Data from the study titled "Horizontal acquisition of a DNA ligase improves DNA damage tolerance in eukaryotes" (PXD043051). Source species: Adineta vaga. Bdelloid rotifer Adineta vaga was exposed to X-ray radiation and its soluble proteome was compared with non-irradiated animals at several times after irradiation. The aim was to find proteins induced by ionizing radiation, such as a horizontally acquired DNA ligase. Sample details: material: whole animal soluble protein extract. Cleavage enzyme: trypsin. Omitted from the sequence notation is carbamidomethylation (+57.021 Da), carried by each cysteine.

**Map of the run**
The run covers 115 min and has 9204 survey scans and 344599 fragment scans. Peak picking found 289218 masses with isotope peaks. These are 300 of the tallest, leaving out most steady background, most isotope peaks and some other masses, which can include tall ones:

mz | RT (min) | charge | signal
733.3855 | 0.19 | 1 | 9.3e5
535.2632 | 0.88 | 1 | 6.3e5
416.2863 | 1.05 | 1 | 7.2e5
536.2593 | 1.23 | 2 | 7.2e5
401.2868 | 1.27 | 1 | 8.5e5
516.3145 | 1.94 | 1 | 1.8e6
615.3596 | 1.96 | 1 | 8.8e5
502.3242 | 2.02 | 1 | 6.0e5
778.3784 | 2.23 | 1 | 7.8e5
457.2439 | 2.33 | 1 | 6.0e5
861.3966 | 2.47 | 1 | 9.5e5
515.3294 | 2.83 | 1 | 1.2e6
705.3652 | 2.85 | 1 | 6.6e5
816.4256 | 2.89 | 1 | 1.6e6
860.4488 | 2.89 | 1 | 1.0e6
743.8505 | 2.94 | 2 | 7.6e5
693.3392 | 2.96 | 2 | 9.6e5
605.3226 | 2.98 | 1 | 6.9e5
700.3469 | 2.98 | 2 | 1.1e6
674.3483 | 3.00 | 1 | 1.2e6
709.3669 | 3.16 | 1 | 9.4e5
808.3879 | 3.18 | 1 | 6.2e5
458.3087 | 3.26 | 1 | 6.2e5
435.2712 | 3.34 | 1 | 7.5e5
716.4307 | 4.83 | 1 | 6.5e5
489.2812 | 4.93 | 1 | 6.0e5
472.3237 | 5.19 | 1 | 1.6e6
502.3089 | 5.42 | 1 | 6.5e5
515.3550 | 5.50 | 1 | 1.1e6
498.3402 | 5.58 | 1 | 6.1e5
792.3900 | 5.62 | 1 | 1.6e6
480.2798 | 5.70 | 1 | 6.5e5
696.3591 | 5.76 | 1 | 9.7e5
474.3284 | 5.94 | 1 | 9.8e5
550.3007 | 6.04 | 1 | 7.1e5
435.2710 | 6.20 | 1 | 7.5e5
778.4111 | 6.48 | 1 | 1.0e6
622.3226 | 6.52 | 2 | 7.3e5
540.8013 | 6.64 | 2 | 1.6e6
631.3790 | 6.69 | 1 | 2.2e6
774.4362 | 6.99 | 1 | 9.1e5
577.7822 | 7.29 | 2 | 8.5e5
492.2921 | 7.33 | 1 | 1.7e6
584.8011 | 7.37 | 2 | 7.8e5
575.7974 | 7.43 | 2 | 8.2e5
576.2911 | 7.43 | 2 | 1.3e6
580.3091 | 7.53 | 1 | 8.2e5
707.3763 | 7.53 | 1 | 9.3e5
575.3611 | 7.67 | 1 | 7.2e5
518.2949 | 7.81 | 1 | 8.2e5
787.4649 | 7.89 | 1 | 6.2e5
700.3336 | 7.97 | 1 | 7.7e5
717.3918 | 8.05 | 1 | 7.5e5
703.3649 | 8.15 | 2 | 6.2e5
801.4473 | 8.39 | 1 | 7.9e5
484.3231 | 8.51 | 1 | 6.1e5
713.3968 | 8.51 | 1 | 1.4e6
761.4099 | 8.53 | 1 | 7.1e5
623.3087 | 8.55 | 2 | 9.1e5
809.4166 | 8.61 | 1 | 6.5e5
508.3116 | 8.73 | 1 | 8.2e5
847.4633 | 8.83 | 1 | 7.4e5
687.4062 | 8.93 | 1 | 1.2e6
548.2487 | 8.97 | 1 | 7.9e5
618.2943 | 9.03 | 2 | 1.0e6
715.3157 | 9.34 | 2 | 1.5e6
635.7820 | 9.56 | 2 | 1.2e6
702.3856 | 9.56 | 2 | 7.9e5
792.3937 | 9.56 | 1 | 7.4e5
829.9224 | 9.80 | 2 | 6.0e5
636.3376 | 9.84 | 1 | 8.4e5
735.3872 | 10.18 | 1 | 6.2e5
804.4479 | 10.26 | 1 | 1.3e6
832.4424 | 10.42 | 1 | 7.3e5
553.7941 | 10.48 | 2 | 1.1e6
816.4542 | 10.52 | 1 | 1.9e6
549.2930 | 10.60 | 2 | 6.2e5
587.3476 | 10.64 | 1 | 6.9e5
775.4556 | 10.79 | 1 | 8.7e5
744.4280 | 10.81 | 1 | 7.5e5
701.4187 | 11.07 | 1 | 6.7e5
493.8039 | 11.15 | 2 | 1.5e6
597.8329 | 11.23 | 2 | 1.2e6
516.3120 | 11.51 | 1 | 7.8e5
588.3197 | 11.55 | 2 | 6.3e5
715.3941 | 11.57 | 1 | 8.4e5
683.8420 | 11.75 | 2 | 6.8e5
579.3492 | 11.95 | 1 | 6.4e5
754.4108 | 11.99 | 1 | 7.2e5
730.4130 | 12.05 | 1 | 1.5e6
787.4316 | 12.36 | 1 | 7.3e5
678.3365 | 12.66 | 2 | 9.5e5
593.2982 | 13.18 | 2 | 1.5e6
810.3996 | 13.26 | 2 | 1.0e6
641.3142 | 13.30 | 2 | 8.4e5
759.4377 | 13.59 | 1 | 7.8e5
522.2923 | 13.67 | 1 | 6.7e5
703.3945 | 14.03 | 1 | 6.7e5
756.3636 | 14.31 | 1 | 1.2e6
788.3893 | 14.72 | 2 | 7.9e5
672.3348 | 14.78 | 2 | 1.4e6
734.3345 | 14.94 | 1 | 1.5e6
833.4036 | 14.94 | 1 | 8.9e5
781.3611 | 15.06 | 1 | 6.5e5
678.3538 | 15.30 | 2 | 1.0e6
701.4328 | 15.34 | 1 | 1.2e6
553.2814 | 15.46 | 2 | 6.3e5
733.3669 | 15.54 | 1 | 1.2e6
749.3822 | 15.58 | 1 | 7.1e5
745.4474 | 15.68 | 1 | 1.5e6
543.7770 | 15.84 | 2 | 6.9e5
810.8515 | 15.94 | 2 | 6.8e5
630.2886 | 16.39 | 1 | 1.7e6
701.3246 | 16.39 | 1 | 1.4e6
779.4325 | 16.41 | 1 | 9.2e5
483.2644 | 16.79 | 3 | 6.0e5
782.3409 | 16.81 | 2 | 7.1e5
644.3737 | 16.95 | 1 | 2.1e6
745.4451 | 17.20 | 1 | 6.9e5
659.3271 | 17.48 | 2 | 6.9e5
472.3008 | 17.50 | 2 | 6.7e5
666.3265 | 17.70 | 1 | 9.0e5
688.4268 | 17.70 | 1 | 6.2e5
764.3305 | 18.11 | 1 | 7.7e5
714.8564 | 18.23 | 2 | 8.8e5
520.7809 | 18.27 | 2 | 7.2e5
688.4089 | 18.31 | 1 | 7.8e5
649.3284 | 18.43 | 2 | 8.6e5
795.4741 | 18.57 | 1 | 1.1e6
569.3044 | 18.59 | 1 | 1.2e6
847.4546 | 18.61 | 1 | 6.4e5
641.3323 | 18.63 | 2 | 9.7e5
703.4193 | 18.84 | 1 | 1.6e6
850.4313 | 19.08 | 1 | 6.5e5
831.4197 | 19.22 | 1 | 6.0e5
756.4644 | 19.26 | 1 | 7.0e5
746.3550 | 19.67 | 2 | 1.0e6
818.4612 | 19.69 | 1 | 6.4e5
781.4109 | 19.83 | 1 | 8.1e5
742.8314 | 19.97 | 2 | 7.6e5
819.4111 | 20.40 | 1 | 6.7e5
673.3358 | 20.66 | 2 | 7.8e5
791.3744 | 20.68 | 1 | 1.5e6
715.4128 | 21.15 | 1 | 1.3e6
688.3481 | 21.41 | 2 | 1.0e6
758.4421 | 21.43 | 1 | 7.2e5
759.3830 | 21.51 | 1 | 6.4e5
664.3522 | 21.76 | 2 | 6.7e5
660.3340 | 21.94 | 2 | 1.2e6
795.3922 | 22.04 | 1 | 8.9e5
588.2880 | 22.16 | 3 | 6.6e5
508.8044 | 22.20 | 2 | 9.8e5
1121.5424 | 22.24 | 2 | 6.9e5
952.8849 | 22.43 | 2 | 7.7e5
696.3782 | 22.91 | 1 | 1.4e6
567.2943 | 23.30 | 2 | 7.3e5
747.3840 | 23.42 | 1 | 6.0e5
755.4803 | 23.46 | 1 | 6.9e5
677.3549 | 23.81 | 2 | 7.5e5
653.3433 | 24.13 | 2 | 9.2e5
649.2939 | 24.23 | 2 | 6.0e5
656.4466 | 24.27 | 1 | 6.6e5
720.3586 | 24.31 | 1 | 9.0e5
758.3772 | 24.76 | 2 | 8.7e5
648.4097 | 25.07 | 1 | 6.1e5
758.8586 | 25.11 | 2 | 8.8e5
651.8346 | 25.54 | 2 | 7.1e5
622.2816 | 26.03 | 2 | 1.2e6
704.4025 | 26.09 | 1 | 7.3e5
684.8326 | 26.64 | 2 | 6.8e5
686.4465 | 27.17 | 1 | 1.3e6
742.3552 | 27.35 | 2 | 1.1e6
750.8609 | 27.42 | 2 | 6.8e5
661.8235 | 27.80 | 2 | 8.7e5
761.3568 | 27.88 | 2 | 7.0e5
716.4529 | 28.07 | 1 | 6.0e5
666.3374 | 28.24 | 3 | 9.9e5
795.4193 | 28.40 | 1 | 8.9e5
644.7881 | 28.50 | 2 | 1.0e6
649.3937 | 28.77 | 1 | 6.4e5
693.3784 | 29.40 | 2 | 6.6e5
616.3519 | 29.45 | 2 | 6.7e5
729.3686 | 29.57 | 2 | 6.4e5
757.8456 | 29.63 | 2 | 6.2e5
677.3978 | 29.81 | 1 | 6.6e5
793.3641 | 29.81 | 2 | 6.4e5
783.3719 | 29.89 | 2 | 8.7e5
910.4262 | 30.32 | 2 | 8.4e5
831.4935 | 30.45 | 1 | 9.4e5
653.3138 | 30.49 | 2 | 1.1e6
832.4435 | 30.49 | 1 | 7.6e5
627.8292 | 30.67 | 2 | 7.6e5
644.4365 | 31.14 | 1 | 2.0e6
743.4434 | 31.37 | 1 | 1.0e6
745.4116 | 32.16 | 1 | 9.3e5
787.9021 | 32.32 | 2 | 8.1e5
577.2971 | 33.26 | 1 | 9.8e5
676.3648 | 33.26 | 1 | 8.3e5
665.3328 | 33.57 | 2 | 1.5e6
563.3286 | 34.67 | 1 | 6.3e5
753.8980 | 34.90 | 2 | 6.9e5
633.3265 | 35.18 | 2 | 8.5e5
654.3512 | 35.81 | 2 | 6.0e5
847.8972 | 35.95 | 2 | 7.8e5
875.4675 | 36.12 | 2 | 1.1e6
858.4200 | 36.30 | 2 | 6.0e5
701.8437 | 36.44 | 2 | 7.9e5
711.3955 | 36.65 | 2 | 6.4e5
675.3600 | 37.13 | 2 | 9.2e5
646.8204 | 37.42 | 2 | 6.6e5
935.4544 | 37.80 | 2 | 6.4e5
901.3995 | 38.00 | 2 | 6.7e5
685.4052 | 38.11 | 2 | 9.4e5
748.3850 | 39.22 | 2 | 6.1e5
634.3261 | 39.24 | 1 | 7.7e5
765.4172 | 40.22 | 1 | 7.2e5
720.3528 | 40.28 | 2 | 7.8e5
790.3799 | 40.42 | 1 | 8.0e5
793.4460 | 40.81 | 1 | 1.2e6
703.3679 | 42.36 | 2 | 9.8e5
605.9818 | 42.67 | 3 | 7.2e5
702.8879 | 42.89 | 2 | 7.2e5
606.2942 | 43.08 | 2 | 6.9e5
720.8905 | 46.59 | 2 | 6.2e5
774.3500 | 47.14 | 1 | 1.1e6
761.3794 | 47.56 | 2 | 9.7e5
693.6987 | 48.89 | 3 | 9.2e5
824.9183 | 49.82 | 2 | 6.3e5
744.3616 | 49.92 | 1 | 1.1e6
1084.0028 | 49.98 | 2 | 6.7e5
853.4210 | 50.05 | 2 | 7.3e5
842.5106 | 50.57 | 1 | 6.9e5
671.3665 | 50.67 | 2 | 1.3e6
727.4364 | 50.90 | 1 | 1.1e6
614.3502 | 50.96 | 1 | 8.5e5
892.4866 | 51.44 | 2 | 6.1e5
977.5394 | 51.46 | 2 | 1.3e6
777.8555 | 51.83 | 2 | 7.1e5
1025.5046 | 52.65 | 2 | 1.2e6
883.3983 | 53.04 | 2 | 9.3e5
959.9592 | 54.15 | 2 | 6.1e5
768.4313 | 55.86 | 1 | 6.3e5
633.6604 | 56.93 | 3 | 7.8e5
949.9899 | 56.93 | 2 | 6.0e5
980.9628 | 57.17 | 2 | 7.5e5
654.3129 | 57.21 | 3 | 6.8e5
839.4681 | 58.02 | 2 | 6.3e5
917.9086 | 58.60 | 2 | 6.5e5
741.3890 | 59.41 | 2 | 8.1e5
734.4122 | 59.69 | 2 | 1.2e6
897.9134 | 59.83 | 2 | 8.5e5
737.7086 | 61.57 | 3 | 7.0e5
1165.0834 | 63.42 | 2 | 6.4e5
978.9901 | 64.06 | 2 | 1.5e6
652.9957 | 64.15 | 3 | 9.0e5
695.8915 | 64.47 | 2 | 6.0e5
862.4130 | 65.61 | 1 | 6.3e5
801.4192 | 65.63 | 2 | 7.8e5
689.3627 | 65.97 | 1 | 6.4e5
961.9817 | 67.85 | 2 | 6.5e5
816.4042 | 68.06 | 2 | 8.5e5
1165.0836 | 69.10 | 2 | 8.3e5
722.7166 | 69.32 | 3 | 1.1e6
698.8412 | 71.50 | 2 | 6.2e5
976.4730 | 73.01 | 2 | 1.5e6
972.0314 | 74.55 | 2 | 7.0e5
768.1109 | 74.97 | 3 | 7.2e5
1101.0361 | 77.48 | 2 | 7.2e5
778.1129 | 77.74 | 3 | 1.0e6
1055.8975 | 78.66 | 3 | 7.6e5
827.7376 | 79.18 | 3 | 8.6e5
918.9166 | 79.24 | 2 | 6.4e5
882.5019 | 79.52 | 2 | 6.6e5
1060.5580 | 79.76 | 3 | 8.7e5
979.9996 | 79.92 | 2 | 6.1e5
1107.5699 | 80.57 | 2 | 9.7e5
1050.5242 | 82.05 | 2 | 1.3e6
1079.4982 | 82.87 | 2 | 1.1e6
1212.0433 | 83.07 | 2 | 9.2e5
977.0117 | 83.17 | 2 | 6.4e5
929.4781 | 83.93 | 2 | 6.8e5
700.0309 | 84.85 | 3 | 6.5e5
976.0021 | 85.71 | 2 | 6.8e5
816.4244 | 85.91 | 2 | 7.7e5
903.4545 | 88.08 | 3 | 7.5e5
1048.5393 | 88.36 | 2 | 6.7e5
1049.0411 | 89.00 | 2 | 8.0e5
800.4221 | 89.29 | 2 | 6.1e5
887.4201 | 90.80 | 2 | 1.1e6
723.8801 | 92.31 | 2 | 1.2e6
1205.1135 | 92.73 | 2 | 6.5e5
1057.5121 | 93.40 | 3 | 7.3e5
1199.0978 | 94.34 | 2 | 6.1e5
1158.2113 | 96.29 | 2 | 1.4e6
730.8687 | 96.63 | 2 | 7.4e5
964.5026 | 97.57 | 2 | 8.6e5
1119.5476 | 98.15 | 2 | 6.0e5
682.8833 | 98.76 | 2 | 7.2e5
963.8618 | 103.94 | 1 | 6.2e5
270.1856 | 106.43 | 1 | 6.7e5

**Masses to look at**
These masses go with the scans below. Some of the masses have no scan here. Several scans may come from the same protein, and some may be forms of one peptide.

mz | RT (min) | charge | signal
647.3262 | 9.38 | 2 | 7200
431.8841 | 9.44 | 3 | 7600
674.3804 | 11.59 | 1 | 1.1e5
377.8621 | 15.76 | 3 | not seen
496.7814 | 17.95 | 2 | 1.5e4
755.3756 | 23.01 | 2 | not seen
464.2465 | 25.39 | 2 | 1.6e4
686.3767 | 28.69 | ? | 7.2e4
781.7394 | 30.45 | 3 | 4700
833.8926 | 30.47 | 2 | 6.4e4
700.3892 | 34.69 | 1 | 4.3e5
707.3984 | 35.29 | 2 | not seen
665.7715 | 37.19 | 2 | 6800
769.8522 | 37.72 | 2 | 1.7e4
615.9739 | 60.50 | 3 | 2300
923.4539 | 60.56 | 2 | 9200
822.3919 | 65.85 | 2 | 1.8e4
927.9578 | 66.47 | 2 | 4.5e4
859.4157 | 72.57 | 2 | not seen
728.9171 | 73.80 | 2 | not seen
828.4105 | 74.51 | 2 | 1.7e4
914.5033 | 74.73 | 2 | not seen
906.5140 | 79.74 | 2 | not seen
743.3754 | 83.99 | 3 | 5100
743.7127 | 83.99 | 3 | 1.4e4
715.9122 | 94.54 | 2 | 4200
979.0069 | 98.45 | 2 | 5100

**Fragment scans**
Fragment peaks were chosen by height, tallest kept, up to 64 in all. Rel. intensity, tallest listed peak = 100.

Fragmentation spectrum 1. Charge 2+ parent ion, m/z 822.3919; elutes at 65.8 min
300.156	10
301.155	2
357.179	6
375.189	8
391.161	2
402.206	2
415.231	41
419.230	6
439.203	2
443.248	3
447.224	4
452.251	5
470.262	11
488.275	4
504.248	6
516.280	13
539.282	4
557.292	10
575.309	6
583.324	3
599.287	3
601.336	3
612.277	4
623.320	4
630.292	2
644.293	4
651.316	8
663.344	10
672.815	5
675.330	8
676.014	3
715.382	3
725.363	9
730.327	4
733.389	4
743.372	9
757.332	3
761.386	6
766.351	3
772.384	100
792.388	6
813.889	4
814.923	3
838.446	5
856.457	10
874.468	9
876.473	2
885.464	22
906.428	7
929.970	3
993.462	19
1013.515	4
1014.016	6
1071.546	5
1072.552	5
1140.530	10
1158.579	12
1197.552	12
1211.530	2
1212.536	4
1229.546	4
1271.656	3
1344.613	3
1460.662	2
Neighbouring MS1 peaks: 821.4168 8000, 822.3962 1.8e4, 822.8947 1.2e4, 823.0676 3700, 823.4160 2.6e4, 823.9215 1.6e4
Sequence: IADFGFSNEFTPGNK - 0.99
Source protein: non-specific serine/threonine protein kinase (IZO911_LOCUS14063, A0A814C203, Adineta steineri)
Marked peaks:
  415.231 y(4)
  516.280 y(5)
  663.344 y(6)
  792.388 y(7)
  906.428 y(8)
  993.462 y(9)
  1140.530 y(10)
  1197.552 y(11)
  599.287 y(11)^2+
  1344.613 y(12)
  672.815 y(12)^2+
  730.327 y(13)^2+
  300.156 b(3)
  447.224 b(4)
  504.248 b(5)
  651.316 b(6)
  1229.546 b(11)
  301.155 y(3)-17
  757.332 y(14)-17^2+
  1211.530 b(11)-18
  1212.536 b(11)-17
  419.230 a(4)
  623.320 a(6)
  391.161 internal NEF

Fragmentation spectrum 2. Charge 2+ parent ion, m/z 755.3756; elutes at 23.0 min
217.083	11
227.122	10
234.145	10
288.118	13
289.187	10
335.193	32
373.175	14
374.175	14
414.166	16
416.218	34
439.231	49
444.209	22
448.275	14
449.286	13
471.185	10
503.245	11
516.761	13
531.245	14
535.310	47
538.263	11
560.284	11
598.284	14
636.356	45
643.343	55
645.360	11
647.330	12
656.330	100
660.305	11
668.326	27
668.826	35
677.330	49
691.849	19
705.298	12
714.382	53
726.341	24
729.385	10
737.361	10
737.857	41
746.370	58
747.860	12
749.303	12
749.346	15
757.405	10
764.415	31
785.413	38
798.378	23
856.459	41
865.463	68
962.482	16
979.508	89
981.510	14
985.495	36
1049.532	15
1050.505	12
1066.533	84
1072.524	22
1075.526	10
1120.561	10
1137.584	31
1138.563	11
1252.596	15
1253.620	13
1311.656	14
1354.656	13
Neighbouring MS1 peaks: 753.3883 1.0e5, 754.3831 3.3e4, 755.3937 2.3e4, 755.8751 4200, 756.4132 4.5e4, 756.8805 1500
Sequence: GVTDASNTQSTLTSK - 0.99
Source protein: a variant or close relative of non-specific serine/threonine protein kinase (IZO911_LOCUS14063, A0A814C203, Adineta steineri)
Marked peaks:
  234.145 y(2)
  335.193 y(3)
  448.275 y(4)
  636.356 y(6)
  764.415 y(7)
  865.463 y(8)
  979.508 y(9)
  1066.533 y(10)
  1137.584 y(11)
  1252.596 y(12)
  677.330 y(13)^2+
  373.175 b(4)
  444.209 b(5)
  531.245 b(6)
  962.482 y(9)-17
  1120.561 y(11)-17
  560.284 y(11)-18^2+
  668.326 y(13)-18^2+
  503.245 a(6)
  746.370 p-18^2+
  217.083 internal TD
  288.118 internal TDA
  668.826 y(13)-18^2+ isotope

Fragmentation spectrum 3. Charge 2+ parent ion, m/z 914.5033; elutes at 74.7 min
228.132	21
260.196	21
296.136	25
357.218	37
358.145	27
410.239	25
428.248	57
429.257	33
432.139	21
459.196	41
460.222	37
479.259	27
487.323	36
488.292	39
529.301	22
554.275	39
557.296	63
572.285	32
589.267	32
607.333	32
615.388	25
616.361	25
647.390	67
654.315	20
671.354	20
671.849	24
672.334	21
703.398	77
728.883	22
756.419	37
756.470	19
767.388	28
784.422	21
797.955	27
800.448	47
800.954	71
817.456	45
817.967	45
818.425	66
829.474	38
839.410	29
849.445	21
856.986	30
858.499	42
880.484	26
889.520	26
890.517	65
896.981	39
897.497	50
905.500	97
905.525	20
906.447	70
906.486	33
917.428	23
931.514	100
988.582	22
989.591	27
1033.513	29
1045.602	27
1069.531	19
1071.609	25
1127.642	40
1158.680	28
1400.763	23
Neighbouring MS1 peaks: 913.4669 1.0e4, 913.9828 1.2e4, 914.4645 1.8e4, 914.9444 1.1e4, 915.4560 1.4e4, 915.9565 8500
Sequence: DLKAENLLLDSELNIK - 0.99
Source protein: non-specific serine/threonine protein kinase (IZO911_LOCUS14063, A0A814C203, Adineta steineri)
Marked peaks:
  260.196 y(2)
  487.323 y(4)
  616.361 y(5)
  703.398 y(6)
  818.425 y(7)
  931.514 y(8)
  1400.763 y(12)
  800.448 y(14)^2+
  856.986 y(15)^2+
  357.218 b(3)
  428.248 b(4)
  557.296 b(5)
  784.422 b(7)
  897.497 b(8)
  671.354 b(12)^2+
  410.239 b(4)-18
  654.315 b(6)-17
  767.388 b(7)-17
  880.484 b(8)-17
  529.301 a(5)
  905.500 p-18^2+
  800.954 y(14)^2+ isotope
Probable co-eluting peptide: MTVQELHVELPYVIR (2+), giving b(4) 460.222, b(5) 589.267, y(5) 647.390, b(7) 839.410, y(7) 889.520, y(8) 988.582

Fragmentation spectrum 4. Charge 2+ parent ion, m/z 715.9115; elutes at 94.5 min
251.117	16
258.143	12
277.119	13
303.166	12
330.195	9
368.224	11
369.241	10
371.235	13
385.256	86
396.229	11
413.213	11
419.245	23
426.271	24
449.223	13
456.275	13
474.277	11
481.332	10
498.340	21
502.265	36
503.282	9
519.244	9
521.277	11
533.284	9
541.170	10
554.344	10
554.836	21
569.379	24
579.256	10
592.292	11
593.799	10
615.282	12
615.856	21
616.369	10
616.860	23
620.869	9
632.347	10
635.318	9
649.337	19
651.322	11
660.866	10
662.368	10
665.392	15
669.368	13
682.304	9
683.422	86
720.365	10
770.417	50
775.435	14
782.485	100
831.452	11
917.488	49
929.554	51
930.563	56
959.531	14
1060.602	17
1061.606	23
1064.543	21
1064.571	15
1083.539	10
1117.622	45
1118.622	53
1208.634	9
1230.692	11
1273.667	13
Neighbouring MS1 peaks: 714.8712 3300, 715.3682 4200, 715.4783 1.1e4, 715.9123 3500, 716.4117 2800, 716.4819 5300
Sequence: SIIGMFVNAIPLR - 0.70; alternatively SLIGMFVNAIPLR - 0.05; alternatively SIIGMFVNAIPIR - 0.05; alternatively SIIGMFVNALPLR - 0.05
Source protein: Carrier domain-containing protein (VCS650_LOCUS26376, A0A814XNW6, Adineta steineri)
Marked peaks, assuming the first:
  385.256 y(3)
  498.340 y(4)
  569.379 y(5)
  683.422 y(6)
  782.485 y(7)
  929.554 y(8)
  1060.602 y(9)
  1117.622 y(10)
  1230.692 y(11)
  615.856 y(11)^2+
  371.235 b(4)
  502.265 b(5)
  649.337 b(6)
  368.224 y(3)-17
  474.277 a(5)
  449.223 internal IGMF
  930.563 y(8) isotope
  1118.622 y(10) isotope

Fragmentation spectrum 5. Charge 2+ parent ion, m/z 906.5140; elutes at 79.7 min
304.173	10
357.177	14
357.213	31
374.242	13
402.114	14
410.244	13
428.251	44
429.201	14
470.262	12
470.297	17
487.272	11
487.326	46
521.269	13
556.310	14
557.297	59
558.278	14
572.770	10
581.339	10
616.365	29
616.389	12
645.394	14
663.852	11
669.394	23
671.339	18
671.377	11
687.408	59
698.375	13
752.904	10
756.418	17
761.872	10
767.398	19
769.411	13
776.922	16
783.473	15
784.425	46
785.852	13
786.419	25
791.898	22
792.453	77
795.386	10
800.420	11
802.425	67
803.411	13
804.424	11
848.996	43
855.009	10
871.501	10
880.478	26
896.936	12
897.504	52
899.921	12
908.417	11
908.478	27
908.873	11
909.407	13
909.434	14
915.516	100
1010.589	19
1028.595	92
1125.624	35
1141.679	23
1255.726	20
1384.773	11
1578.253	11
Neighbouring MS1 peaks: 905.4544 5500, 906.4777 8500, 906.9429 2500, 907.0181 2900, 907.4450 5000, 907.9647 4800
Sequence: DLKAENLLLDAELNIK - 0.99
Source protein: a variant or close relative of non-specific serine/threonine protein kinase (IZO911_LOCUS14063, A0A814C203, Adineta steineri)
Marked peaks:
  374.242 y(3)
  487.326 y(4)
  616.365 y(5)
  687.408 y(6)
  802.425 y(7)
  915.516 y(8)
  1028.595 y(9)
  1141.679 y(10)
  1255.726 y(11)
  1384.773 y(12)
  792.453 y(14)^2+
  848.996 y(15)^2+
  357.213 b(3)
  428.251 b(4)
  557.297 b(5)
  671.339 b(6)
  784.425 b(7)
  897.504 b(8)
  1010.589 b(9)
  1125.624 b(10)
  776.922 b(14)^2+
  470.297 y(4)-17
  669.394 y(6)-18
  410.244 b(4)-18
  767.398 b(7)-17
  880.478 b(8)-17
  357.177 internal ENL
  429.201 internal LDAE
  470.262 internal ENLL

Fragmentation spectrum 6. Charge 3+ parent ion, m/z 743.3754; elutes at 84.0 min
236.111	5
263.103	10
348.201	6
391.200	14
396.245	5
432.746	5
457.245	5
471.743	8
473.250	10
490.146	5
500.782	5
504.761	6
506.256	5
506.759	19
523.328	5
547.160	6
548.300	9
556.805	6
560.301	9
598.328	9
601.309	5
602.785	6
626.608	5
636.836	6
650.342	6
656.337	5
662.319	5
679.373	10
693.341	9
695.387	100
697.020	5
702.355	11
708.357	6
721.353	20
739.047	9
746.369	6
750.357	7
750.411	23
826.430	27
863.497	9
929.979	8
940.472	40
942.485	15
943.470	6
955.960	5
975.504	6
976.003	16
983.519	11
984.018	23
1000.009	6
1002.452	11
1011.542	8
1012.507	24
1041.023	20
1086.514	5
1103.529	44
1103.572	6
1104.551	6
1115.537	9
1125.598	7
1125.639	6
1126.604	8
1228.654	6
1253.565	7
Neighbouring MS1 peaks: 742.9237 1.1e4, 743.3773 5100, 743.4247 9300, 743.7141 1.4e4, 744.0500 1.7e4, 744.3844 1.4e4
Sequence: FDPEKPQVAIYNMPFIYR - 0.45; alternatively FDLDKPQPAIYNMPFLYR - 0.40
Marked peaks, assuming the first:
  598.328 y(4)
  695.387 y(5)
  348.201 y(5)^2+
  826.430 y(6)
  940.472 y(7)
  1103.529 y(8)
  983.519 y(16)^2+
  1041.023 y(17)^2+
  263.103 b(2)
  1012.507 b(9)
  506.759 b(9)^2+
  1125.598 b(10)
  1086.514 y(8)-17
  693.341 b(12)-17^2+
  391.200 internal IYN
  984.018 y(16)^2+ isotope
  1126.604 b(10) isotope

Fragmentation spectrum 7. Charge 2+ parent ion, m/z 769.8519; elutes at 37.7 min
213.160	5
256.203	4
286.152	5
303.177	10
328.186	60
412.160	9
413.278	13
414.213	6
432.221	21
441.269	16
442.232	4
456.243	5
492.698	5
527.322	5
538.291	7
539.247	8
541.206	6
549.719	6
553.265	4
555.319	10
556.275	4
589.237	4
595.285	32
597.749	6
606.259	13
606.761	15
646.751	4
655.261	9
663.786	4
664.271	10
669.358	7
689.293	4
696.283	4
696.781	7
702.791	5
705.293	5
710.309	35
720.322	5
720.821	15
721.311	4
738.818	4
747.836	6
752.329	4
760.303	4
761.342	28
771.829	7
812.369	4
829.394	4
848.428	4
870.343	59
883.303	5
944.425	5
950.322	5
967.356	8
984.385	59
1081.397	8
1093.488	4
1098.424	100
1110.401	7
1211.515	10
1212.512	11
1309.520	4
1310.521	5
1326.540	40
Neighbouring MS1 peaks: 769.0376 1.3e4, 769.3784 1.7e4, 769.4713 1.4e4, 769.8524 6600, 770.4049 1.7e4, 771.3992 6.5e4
Sequence: VLDINNCDYEQR - 0.99
Source protein: non-specific serine/threonine protein kinase (IZO911_LOCUS14063, A0A814C203, Adineta steineri)
Marked peaks:
  303.177 y(2)
  432.221 y(3)
  595.285 y(4)
  710.309 y(5)
  870.343 y(6)
  984.385 y(7)
  492.698 y(7)^2+
  1098.424 y(8)
  549.719 y(8)^2+
  1211.515 y(9)
  606.259 y(9)^2+
  1326.540 y(10)
  720.322 y(11)^2+
  213.160 b(2)
  328.186 b(3)
  441.269 b(4)
  555.319 b(5)
  669.358 b(6)
  829.394 b(7)
  944.425 b(8)
  286.152 y(2)-17
  414.213 y(3)-18
  967.356 y(7)-17
  1081.397 y(8)-17
  541.206 y(8)-17^2+
  597.749 y(9)-17^2+
  1309.520 y(10)-17
  655.261 y(10)-17^2+
  538.291 b(5)-17
  812.369 b(7)-17
  413.278 a(4)
  527.322 a(5)
  761.342 p-17^2+
  456.243 internal LDIN
  606.761 y(9)^2+ isotope
  1212.512 y(9) isotope
  1310.521 y(10)-17 isotope

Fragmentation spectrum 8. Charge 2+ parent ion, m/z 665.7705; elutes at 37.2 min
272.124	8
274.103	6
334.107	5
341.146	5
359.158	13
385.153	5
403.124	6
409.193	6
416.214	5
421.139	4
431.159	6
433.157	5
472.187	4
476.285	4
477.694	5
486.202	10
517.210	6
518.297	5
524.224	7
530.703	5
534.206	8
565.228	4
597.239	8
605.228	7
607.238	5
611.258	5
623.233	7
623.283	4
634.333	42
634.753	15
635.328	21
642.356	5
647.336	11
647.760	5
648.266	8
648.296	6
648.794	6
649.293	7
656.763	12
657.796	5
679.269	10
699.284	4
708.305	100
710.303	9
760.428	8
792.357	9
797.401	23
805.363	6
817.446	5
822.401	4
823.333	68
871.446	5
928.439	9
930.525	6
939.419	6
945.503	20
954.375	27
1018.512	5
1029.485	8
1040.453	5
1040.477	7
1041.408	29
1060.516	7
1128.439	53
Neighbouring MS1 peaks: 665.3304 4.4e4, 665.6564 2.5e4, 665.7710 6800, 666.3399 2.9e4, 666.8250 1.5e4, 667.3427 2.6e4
Sequence: TTSSMDPSDMMK - 0.90
Marked peaks:
  409.193 y(3)
  524.224 y(4)
  611.258 y(5)
  708.305 y(6)
  823.333 y(7)
  954.375 y(8)
  477.694 y(8)^2+
  1041.408 y(9)
  1128.439 y(10)
  623.233 b(6)
  272.124 b(3)-18
  359.158 b(4)-18
  605.228 b(6)-18
  656.763 p-18^2+
  334.107 internal SMD
  421.139 internal SSMD
  431.159 internal SMDP

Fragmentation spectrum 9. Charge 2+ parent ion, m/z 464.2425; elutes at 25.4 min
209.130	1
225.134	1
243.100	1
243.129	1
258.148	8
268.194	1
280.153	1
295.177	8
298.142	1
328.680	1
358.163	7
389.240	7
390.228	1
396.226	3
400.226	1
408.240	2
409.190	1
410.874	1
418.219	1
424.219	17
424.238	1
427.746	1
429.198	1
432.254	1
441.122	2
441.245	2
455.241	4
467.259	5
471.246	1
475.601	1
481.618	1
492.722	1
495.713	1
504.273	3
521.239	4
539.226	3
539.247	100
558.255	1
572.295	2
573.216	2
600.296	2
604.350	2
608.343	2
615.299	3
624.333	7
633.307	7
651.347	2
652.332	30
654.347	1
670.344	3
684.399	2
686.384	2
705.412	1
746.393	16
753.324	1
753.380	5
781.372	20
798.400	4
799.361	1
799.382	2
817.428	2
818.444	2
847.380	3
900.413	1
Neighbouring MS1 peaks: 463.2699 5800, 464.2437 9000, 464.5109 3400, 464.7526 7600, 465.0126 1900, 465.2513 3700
Sequence: not identified

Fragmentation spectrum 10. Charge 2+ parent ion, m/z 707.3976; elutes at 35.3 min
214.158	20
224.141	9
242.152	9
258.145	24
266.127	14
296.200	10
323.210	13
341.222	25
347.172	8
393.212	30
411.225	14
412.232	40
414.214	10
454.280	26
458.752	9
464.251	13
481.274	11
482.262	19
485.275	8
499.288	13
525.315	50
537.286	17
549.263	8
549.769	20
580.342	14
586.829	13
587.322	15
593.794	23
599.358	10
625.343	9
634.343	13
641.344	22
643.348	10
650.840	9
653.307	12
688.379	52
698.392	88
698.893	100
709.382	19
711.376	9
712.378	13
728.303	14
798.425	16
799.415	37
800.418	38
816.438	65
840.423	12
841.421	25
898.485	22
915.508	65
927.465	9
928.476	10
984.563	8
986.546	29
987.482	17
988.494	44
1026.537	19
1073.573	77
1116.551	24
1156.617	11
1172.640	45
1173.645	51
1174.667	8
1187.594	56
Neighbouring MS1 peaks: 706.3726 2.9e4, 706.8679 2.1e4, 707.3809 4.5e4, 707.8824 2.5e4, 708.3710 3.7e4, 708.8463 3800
Sequence: QIVSAVQYLHQK - 0.99
Source protein: non-specific serine/threonine protein kinase (IZO911_LOCUS14063, A0A814C203, Adineta steineri)
Marked peaks:
  412.232 y(3)
  525.315 y(4)
  688.379 y(5)
  816.438 y(6)
  915.508 y(7)
  986.546 y(8)
  1073.573 y(9)
  537.286 y(9)^2+
  1172.640 y(10)
  586.829 y(10)^2+
  242.152 b(2)
  341.222 b(3)
  499.288 b(5)
  634.343 b(11)^2+
  258.145 y(2)-17
  799.415 y(6)-17
  898.485 y(7)-17
  224.141 b(2)-18
  323.210 b(3)-18
  411.225 b(4)-17
  481.274 b(5)-18
  482.262 b(5)-17
  580.342 b(6)-18
  709.382 b(7)-17
  984.563 b(9)-18
  625.343 b(11)-18^2+
  214.158 a(2)
  698.392 p-18^2+
  698.893 p-17^2+
  266.127 internal HQ
  414.214 internal YLH
  800.418 y(6)-17 isotope
  1173.645 y(10) isotope

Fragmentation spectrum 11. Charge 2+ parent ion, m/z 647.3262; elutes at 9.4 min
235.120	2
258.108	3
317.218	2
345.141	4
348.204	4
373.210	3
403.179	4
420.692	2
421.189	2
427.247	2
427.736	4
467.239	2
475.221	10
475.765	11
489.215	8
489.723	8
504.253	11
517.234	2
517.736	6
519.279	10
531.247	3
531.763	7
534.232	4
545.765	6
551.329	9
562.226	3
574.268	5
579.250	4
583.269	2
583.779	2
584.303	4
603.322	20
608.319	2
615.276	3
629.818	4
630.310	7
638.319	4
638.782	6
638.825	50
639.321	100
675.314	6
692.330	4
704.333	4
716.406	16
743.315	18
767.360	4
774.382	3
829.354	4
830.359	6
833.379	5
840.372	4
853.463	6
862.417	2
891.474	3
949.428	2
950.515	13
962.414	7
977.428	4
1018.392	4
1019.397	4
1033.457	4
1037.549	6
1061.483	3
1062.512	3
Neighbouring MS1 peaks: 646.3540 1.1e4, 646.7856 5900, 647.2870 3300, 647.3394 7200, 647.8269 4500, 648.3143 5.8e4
Sequence: MRDPNEPHIGK - 0.90
Source protein: non-specific serine/threonine protein kinase (IZO911_LOCUS14063, A0A814C203, Adineta steineri)
Marked peaks:
  317.218 y(3)
  551.329 y(5)
  891.474 y(8)
  403.179 b(3)
  743.315 b(6)
  840.372 b(7)
  420.692 b(7)^2+
  977.428 b(8)
  489.215 b(8)^2+
  545.765 b(9)^2+
  574.268 b(10)^2+
  949.428 a(8)
  638.319 p-18^2+
Probable co-eluting peptide: QESPHLVSNGAR (2+), giving b(2) 258.108, b(3) 345.141, y(5) 504.253, b(5) 579.250, y(6) 603.322, y(7) 716.406, y(8) 853.463, y(9) 950.515, y(10) 1037.549

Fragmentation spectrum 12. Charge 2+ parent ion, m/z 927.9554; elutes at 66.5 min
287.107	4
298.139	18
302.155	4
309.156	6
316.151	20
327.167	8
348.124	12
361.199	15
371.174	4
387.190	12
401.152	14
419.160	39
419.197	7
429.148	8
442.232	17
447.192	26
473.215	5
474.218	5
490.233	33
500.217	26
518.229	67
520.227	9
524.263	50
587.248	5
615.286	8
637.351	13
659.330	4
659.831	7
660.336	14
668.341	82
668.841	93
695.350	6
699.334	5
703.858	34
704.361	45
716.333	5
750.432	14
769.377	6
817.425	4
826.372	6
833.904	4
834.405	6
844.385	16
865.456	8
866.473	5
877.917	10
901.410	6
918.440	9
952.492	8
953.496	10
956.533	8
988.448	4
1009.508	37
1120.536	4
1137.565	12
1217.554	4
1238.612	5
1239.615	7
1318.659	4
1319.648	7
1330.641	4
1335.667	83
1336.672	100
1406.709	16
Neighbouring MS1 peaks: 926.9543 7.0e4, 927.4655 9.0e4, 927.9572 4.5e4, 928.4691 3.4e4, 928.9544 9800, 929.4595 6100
Sequence: none found

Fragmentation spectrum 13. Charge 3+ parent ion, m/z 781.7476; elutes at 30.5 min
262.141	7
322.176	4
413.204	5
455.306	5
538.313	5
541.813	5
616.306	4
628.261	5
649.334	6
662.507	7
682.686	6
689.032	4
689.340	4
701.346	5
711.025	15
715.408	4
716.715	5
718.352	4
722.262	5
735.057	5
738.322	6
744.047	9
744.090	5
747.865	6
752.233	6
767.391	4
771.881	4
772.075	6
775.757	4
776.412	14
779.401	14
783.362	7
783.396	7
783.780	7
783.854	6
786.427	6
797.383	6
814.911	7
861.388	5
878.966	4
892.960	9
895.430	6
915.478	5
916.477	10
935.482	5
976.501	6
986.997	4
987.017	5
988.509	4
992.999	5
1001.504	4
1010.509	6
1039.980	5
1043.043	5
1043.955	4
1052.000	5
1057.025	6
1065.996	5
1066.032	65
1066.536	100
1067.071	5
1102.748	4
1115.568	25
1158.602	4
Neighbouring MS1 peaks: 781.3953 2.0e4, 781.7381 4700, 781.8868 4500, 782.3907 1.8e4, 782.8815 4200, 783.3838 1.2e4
Sequence: IVSASTRPSTANDKENLPSIDK - 0.90
Source protein: non-specific serine/threonine protein kinase (IZO911_LOCUS14063, A0A814C203, Adineta steineri)
Marked peaks:
  262.141 y(2)
  786.427 y(7)
  915.478 y(8)
  1158.602 y(10)
  814.911 y(15)^2+
  986.997 y(18)^2+
  1066.032 y(20)^2+
  711.025 y(20)^3+
  1115.568 y(21)^2+
  744.047 y(21)^3+
  715.408 b(7)
  779.401 b(15)^2+
  892.960 b(17)^2+
  1057.025 y(20)-18^2+
  976.501 b(19)-17^2+
  413.204 internal PSID
  1066.536 y(20)^2+ isotope

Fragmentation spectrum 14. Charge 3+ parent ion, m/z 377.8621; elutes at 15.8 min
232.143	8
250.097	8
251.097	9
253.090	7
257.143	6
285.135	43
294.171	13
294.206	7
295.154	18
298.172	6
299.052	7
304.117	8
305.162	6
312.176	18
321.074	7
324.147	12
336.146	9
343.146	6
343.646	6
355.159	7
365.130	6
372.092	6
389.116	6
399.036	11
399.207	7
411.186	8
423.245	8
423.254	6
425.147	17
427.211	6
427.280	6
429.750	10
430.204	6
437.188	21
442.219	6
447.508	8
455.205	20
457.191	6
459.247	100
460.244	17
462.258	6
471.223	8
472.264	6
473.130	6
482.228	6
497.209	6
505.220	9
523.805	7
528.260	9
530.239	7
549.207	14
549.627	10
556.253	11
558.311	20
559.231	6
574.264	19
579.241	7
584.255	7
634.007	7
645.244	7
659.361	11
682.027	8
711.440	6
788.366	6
Sequence: HFSTTVFHR - 0.90
Source protein: PNPLA domain-containing protein (IZO911_LOCUS701, A0A818Q4N9, Adineta steineri)
Marked peaks:
  312.176 y(2)
  459.247 y(3)
  558.311 y(4)
  659.361 y(5)
  285.135 b(2)
  574.264 b(5)
  295.154 y(2)-17
  442.219 y(3)-17
  455.205 b(4)-18
  556.253 b(5)-18
  257.143 a(2)

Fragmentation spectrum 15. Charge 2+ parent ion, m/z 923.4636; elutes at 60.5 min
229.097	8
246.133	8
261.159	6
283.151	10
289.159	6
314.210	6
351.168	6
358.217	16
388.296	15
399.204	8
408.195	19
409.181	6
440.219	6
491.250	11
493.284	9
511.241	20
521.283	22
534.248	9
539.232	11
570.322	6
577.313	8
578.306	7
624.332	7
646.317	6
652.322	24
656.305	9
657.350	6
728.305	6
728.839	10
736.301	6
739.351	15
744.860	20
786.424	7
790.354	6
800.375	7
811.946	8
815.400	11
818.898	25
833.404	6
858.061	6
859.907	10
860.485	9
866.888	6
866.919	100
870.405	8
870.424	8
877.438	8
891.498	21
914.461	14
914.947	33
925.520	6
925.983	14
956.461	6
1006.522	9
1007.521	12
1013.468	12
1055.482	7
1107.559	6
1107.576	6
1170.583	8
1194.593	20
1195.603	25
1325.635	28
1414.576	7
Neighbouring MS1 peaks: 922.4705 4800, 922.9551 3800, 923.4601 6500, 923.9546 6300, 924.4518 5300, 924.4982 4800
Sequence: IPFYMSTDCETLLKK - 0.99
Source protein: non-specific serine/threonine protein kinase (IZO911_LOCUS14063, A0A814C203, Adineta steineri)
Marked peaks:
  388.296 y(3)
  891.498 y(7)
  1006.522 y(8)
  1107.576 y(9)
  1194.593 y(10)
  1325.635 y(11)
  744.860 y(12)^2+
  866.919 y(14)^2+
  358.217 b(3)
  521.283 b(4)
  652.322 b(5)
  739.351 b(6)
  493.284 a(4)
  914.461 p-18^2+
  914.947 p-17^2+
  408.195 internal PFY
  539.232 internal PFYM
  1007.521 y(8) isotope
  1195.603 y(10) isotope

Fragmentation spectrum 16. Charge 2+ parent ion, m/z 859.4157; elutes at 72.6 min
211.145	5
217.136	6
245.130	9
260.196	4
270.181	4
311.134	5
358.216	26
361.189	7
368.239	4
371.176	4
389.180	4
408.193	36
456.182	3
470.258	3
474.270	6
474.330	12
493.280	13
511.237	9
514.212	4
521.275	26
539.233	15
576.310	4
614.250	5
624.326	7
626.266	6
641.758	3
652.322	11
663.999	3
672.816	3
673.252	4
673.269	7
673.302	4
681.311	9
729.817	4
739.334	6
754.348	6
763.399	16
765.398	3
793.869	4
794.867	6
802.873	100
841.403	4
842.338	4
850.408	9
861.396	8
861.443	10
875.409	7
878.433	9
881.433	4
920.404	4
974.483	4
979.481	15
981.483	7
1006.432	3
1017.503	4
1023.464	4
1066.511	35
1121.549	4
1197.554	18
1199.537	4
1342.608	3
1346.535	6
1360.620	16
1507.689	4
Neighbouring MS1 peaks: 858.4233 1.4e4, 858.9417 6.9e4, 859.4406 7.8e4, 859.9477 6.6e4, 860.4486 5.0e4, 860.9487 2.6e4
Relative to scan 15, the neutral mass is about 128.10 Da lighter. Recurring here: that scan's b(3), b(4) and b(5). Shifted by that mass: scan 15's y(3) to 260.196 (y(2) here), y(7) to 763.399 (y(6) here), y(8) to 878.433 (y(7) here), y(9) to 979.481 (y(8) here), y(10) to 1066.511 (y(9) here).
Sequence: IPFYMSTDCETLLK - 0.99
Source protein: non-specific serine/threonine protein kinase (IZO911_LOCUS14063, A0A814C203, Adineta steineri)
Marked peaks:
  260.196 y(2)
  474.330 y(4)
  763.399 y(6)
  878.433 y(7)
  979.481 y(8)
  1066.511 y(9)
  1197.554 y(10)
  1360.620 y(11)
  1507.689 y(12)
  754.348 y(12)^2+
  802.873 y(13)^2+
  211.145 b(2)
  358.216 b(3)
  521.275 b(4)
  652.322 b(5)
  861.396 y(7)-17
  1342.608 y(11)-18
  793.869 y(13)-18^2+
  493.280 a(4)
  624.326 a(5)
  850.408 p-18^2+
  217.136 internal PF-28
  245.130 internal PF
  408.193 internal PFY
  539.233 internal PFYM
  626.266 internal PFYMS

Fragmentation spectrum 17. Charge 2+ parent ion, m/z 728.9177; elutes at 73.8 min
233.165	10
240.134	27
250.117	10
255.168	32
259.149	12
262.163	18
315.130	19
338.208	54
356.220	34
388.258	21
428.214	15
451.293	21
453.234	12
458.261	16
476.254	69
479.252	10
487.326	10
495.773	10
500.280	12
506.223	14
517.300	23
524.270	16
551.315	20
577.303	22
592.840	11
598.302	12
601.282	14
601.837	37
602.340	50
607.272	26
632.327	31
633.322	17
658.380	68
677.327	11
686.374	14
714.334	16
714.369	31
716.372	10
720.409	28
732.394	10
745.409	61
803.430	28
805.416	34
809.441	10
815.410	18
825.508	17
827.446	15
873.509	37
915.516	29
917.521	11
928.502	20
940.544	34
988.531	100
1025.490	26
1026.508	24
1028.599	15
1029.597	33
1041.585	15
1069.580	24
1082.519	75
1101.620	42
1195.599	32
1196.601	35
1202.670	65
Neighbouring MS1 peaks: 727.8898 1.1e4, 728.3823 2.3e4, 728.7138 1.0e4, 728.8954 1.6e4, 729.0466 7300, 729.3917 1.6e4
Sequence: AENLLLDAELNIK as its M+1 isotope - 0.55
Source protein: a variant or close relative of non-specific serine/threonine protein kinase (IZO911_LOCUS14063, A0A814C203, Adineta steineri), if the peptide is right
Marked peaks:
  487.326 y(4)
  915.516 y(8)
  458.261 y(8)^2+
  1028.599 y(9)
  315.130 b(3)
  428.214 b(4)
  524.270 b(5)-17
  1029.597 y(9) isotope

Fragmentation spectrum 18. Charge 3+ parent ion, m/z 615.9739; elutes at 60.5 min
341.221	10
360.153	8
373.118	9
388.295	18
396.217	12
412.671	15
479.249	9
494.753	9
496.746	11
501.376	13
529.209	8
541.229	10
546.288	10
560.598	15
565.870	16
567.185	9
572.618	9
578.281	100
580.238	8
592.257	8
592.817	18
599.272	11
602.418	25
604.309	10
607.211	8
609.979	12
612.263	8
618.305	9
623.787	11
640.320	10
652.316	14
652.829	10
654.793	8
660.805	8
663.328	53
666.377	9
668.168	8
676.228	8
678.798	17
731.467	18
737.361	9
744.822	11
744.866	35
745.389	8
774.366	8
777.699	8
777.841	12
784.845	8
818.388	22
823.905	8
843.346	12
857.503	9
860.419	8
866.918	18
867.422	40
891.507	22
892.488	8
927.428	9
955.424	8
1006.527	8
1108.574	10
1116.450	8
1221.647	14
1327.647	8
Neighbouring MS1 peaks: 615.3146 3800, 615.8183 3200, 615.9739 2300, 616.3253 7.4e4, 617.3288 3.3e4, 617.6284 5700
The same neutral mass as scan 15, in a different charge state and at about the same time. Shared peaks include that scan's b(5), y(3), y(7), y(8), y(12)^2+ and y(14)^2+.
Sequence: IPFYMSTDCETLLKK - 0.99
Source protein: non-specific serine/threonine protein kinase (IZO911_LOCUS14063, A0A814C203, Adineta steineri)
Marked peaks:
  388.295 y(3)
  501.376 y(4)
  602.418 y(5)
  731.467 y(6)
  891.507 y(7)
  1006.527 y(8)
  663.328 y(11)^2+
  744.866 y(12)^2+
  818.388 y(13)^2+
  866.918 y(14)^2+
  578.281 y(14)^3+
  652.316 b(5)
  955.424 b(8)
  494.753 y(8)-18^2+
  927.428 a(8)
  609.979 p-18^3+
  529.209 internal FYMS

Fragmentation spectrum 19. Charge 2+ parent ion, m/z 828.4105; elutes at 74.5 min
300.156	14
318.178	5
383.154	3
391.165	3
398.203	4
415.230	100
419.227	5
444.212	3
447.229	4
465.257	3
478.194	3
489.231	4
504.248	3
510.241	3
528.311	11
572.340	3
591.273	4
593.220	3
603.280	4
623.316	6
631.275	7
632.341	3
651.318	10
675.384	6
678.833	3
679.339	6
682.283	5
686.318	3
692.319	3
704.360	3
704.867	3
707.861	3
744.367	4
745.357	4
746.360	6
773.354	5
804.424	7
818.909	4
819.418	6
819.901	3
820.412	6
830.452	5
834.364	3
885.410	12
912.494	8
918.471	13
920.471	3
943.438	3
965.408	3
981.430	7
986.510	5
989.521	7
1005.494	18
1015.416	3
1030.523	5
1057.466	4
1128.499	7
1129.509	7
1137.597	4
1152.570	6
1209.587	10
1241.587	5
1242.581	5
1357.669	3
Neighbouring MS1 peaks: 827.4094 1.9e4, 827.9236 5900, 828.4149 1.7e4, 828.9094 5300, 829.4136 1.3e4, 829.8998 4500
Sequence: IADFGFSNEFIPGNK - 0.99
Source protein: a variant or close relative of non-specific serine/threonine protein kinase (IZO911_LOCUS14063, A0A814C203, Adineta steineri)
Marked peaks:
  318.178 y(3)
  415.230 y(4)
  528.311 y(5)
  675.384 y(6)
  804.424 y(7)
  918.471 y(8)
  1005.494 y(9)
  1152.570 y(10)
  1209.587 y(11)
  678.833 y(12)^2+
  300.156 b(3)
  447.229 b(4)
  504.248 b(5)
  651.318 b(6)
  981.430 b(9)
  1128.499 b(10)
  1241.587 b(11)
  398.203 y(4)-17
  419.227 a(4)
  623.316 a(6)
  819.901 p-17^2+
  478.194 internal FSNE
  1129.509 b(10) isotope
  1242.581 b(11) isotope

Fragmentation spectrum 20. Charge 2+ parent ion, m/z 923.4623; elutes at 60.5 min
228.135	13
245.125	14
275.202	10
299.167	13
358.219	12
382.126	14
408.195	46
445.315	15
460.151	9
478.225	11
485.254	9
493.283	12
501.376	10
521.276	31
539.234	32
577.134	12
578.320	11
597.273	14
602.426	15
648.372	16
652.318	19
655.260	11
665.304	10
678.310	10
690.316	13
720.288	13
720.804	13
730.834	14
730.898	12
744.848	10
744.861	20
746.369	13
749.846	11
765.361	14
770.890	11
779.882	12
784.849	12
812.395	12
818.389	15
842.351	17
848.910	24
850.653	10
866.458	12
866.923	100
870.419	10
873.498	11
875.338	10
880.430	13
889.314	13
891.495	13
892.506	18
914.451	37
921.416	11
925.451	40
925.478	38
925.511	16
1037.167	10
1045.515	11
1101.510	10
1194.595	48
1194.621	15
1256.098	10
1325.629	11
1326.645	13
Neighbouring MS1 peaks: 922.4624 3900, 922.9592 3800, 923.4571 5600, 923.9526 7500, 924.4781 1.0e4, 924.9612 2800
Same precursor as scan 15 and at about the same time. The peaks in common include that scan's b(3), b(4), b(5), y(7), y(10), y(11), y(12)^2+ and y(14)^2+.
Sequence: IPFYMSTDCETLLKK - 0.99
Source protein: non-specific serine/threonine protein kinase (IZO911_LOCUS14063, A0A814C203, Adineta steineri)
Marked peaks:
  501.376 y(4)
  602.426 y(5)
  891.495 y(7)
  1194.595 y(10)
  1325.629 y(11)
  744.861 y(12)^2+
  818.389 y(13)^2+
  866.923 y(14)^2+
  358.219 b(3)
  521.276 b(4)
  652.318 b(5)
  873.498 y(7)-18
  493.283 a(4)
  914.451 p-18^2+
  539.234 internal PFYM

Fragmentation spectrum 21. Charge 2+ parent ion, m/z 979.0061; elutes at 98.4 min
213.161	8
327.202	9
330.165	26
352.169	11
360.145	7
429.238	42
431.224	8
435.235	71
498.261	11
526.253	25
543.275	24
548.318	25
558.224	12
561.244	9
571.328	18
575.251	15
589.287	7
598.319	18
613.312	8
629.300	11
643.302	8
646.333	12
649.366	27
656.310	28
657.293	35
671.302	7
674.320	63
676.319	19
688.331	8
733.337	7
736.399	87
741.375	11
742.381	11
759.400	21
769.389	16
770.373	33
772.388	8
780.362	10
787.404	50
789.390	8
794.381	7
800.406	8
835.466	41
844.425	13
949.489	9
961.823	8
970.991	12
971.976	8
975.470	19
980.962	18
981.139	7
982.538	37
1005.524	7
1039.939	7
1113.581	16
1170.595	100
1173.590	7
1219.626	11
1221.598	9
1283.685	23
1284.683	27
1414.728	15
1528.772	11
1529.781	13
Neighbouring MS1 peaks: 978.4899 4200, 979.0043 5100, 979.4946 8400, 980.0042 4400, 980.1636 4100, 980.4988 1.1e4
Sequence: SELVNMIGMFVSTLPYR - 0.99
Source protein: Carrier domain-containing protein (VCS650_LOCUS26376, A0A814XNW6, Adineta steineri)
Marked peaks:
  435.235 y(3)
  548.318 y(4)
  649.366 y(5)
  736.399 y(6)
  835.466 y(7)
  982.538 y(8)
  1113.581 y(9)
  1170.595 y(10)
  1283.685 y(11)
  1414.728 y(12)
  1528.772 y(13)
  330.165 b(3)
  429.238 b(4)
  543.275 b(5)
  674.320 b(6)
  787.404 b(7)
  844.425 b(8)
  975.470 b(9)
  1221.598 b(11)
  526.253 b(5)-17
  656.310 b(6)-18
  657.293 b(6)-17
  769.389 b(7)-18
  770.373 b(7)-17
  213.161 internal LV
  327.202 internal LVN
  1284.683 y(11) isotope
  1529.781 y(13) isotope

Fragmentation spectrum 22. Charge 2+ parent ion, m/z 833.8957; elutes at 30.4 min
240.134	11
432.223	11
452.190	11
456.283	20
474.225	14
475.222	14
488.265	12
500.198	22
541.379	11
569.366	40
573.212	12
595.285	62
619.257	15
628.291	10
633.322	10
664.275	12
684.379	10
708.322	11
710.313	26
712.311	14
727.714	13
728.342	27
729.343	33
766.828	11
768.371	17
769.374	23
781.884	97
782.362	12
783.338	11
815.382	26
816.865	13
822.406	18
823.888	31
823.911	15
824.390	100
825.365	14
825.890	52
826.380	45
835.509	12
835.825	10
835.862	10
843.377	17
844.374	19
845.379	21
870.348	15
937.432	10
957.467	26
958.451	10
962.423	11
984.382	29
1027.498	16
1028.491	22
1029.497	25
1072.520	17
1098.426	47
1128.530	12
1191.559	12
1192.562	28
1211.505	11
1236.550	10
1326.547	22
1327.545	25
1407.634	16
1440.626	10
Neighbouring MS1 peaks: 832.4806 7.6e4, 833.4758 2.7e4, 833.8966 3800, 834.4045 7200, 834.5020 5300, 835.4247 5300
Against scan 7, the neutral mass is about 128.09 Da heavier. The peaks in common include that scan's y(3), y(4), y(5), y(6), y(7), y(8), y(9) and y(10). Moved by the same mass: that scan's b(3) to 456.283 (b(4) here), b(4) to 569.366 (b(5) here), b(7) to 957.467 (b(8) here), b(8) to 1072.520 (b(9) here).
Sequence: KVLDINNCDYEQR - 0.99
Source protein: non-specific serine/threonine protein kinase (IZO911_LOCUS14063, A0A814C203, Adineta steineri)
Marked peaks:
  432.223 y(3)
  595.285 y(4)
  710.313 y(5)
  870.348 y(6)
  984.382 y(7)
  1098.426 y(8)
  1211.505 y(9)
  1326.547 y(10)
  456.283 b(4)
  569.366 b(5)
  957.467 b(8)
  1072.520 b(9)
  1327.545 y(10) isotope

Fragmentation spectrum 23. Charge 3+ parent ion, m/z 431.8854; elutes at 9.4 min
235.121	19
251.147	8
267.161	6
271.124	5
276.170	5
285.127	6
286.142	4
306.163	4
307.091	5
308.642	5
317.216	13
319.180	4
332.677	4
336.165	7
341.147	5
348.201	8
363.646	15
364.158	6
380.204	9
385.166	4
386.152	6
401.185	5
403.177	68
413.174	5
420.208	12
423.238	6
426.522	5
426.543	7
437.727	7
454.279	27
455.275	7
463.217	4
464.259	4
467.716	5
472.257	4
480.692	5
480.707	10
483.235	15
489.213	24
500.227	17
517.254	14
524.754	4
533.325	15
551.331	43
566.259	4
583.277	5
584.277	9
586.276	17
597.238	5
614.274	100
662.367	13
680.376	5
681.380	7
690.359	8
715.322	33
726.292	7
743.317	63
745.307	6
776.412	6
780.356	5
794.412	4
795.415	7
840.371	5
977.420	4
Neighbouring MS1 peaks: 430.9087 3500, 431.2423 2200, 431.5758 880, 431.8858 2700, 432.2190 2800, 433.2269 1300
The same neutral mass as scan 11, in a different charge state and at about the same time. Shared peaks include scan 11's b(3), b(6), b(7), b(8), b(8)^2+, y(3) and y(5).
Sequence: MRDPNEPHIGK - 0.99
Source protein: non-specific serine/threonine protein kinase (IZO911_LOCUS14063, A0A814C203, Adineta steineri)
Marked peaks:
  317.216 y(3)
  454.279 y(4)
  551.331 y(5)
  276.170 y(5)^2+
  680.376 y(6)
  794.412 y(7)
  403.177 b(3)
  500.227 b(4)
  614.274 b(5)
  743.317 b(6)
  840.371 b(7)
  977.420 b(8)
  489.213 b(8)^2+
  662.367 y(6)-18
  776.412 y(7)-18
  437.727 y(8)-17^2+
  271.124 b(2)-17
  385.166 b(3)-18
  386.152 b(3)-17
  597.238 b(5)-17
  726.292 b(6)-17
  363.646 b(6)-17^2+
  480.707 b(8)-17^2+
  586.276 a(5)
  715.322 a(6)
  235.121 internal PH
  341.147 internal PNE
  483.235 internal RDPN

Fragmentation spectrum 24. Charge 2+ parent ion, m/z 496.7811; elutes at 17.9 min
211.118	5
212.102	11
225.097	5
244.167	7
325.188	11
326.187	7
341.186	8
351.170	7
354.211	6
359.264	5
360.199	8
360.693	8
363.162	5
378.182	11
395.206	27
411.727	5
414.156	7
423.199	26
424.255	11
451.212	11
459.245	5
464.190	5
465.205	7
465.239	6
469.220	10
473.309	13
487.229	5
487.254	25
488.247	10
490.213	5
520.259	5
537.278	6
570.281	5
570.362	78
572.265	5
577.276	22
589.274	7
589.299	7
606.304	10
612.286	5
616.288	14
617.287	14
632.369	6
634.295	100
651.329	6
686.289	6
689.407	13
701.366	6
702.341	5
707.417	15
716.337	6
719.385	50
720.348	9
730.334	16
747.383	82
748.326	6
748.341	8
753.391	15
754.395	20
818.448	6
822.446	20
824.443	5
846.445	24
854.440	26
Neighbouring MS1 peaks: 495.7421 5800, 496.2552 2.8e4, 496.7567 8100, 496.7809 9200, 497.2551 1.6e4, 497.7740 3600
Sequence: GLDHPNIVK - 0.99
Source protein: non-specific serine/threonine protein kinase (IZO911_LOCUS14063, A0A814C203, Adineta steineri)
Marked peaks:
  359.264 y(3)
  473.309 y(4)
  570.362 y(5)
  707.417 y(6)
  354.211 y(6)^2+
  822.446 y(7)
  411.727 y(7)^2+
  423.199 b(4)
  212.102 b(4)^2+
  520.259 b(5)
  634.295 b(6)
  747.383 b(7)
  846.445 b(8)
  616.288 b(6)-18
  395.206 a(4)
  606.304 a(6)
  719.385 a(7)
  818.448 a(8)
  325.188 internal PNI
  424.255 internal PNIV
  464.190 internal DHPN
Probable co-eluting peptide: HTFTFNPK (2+), giving y(2) 244.167, b(4) 487.229, b(6) 748.341, y(6) 753.391, y(7) 854.440

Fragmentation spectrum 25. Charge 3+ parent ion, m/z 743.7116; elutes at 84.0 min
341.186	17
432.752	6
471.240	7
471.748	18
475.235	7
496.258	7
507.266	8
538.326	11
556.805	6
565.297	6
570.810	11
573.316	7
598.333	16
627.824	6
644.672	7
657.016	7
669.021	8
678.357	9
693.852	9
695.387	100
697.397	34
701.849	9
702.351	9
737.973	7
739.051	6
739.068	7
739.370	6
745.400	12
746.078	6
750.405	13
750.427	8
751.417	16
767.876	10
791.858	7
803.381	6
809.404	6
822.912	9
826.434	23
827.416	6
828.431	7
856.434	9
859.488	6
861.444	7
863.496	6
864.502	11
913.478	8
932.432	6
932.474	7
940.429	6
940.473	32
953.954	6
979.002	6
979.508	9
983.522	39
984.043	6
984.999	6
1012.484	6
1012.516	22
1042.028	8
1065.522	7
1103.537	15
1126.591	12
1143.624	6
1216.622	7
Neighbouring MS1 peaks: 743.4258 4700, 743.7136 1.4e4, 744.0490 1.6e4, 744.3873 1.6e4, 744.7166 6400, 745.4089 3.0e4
Sequence: FDPDKPQIAIYNMPFIYR as its M+1 isotope - 0.20; alternatively FDPDKPQLAIYNMPFLYR as its M+1 isotope - 0.20; alternatively FDPDKPQIAIYNMPFLYR as its M+1 isotope - 0.20; alternatively FDPDKPQLALYNMPFLYR as its M+1 isotope - 0.20
Source protein: Carrier domain-containing protein (VCS650_LOCUS26376, A0A814XNW6, Adineta steineri), if the peptide is right
Marked peaks, assuming the first:
  598.333 y(4)
  695.387 y(5)
  826.434 y(6)
  940.473 y(7)
  1103.537 y(8)
  1216.622 y(9)
  983.522 y(16)^2+
  471.240 b(8)^2+
  1012.516 b(9)
  701.849 b(12)^2+
  678.357 y(5)-17
  809.404 y(6)-17
  702.351 b(12)^2+ isotope

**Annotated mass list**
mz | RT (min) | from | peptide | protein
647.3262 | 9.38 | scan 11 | MRDPNEPHIGK | non-specific serine/threonine protein kinase (A0A814C203)
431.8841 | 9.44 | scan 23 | MRDPNEPHIGK | non-specific serine/threonine protein kinase (A0A814C203)
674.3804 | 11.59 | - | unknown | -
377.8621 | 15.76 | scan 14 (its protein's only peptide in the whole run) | HFSTTVFHR | PNPLA domain-containing protein (A0A818Q4N9) (rests on one peptide)
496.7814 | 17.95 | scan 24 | GLDHPNIVK | non-specific serine/threonine protein kinase (A0A814C203)
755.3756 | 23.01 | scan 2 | GVTDASNTQSTLTSK | a variant or close relative of non-specific serine/threonine protein kinase (A0A814C203)
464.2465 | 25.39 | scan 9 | unknown | -
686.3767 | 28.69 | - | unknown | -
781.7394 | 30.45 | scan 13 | IVSASTRPSTANDKENLPSIDK | non-specific serine/threonine protein kinase (A0A814C203)
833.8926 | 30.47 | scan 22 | KVLDINNCDYEQR | non-specific serine/threonine protein kinase (A0A814C203)
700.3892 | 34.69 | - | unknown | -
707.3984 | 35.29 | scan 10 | QIVSAVQYLHQK | non-specific serine/threonine protein kinase (A0A814C203)
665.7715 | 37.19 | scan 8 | TTSSMDPSDMMK | -
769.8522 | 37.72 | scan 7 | VLDINNCDYEQR | non-specific serine/threonine protein kinase (A0A814C203)
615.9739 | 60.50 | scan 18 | IPFYMSTDCETLLKK | non-specific serine/threonine protein kinase (A0A814C203)
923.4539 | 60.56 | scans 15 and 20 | IPFYMSTDCETLLKK | non-specific serine/threonine protein kinase (A0A814C203)
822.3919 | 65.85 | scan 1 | IADFGFSNEFTPGNK | non-specific serine/threonine protein kinase (A0A814C203)
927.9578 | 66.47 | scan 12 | unknown | -
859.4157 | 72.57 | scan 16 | IPFYMSTDCETLLK | non-specific serine/threonine protein kinase (A0A814C203)
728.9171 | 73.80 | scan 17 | AENLLLDAELNIK as its M+1 isotope (uncertain) | a variant or close relative of non-specific serine/threonine protein kinase (A0A814C203), if the peptide is right
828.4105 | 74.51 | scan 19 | IADFGFSNEFIPGNK | a variant or close relative of non-specific serine/threonine protein kinase (A0A814C203)
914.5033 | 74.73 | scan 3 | DLKAENLLLDSELNIK | non-specific serine/threonine protein kinase (A0A814C203)
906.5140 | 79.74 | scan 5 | DLKAENLLLDAELNIK | a variant or close relative of non-specific serine/threonine protein kinase (A0A814C203)
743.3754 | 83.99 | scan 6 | FDPEKPQVAIYNMPFIYR (only a guess) | -
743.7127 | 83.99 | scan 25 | FDPDKPQIAIYNMPFIYR as its M+1 isotope (only a guess) | Carrier domain-containing protein (A0A814XNW6), if the peptide is right
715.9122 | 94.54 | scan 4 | SIIGMFVNAIPLR (I or L uncertain) | Carrier domain-containing protein (A0A814XNW6)
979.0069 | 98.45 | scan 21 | SELVNMIGMFVSTLPYR | Carrier domain-containing protein (A0A814XNW6)

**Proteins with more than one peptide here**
- Scans 1, 2, 3, 5, 7, 10, 11, 13, 15, 16, 18, 19, 20, 22, 23 and 24: 13 peptides of non-specific serine/threonine protein kinase (IZO911_LOCUS14063, A0A814C203, Adineta steineri) or of its close relatives. Scan 17 may belong here too.
- Scans 4 and 21: 2 peptides of Carrier domain-containing protein (VCS650_LOCUS26376, A0A814XNW6, Adineta steineri). These scans cover residues 1793-1805 and 2895-2911 of its 10618 residues. Scan 25 may belong here too.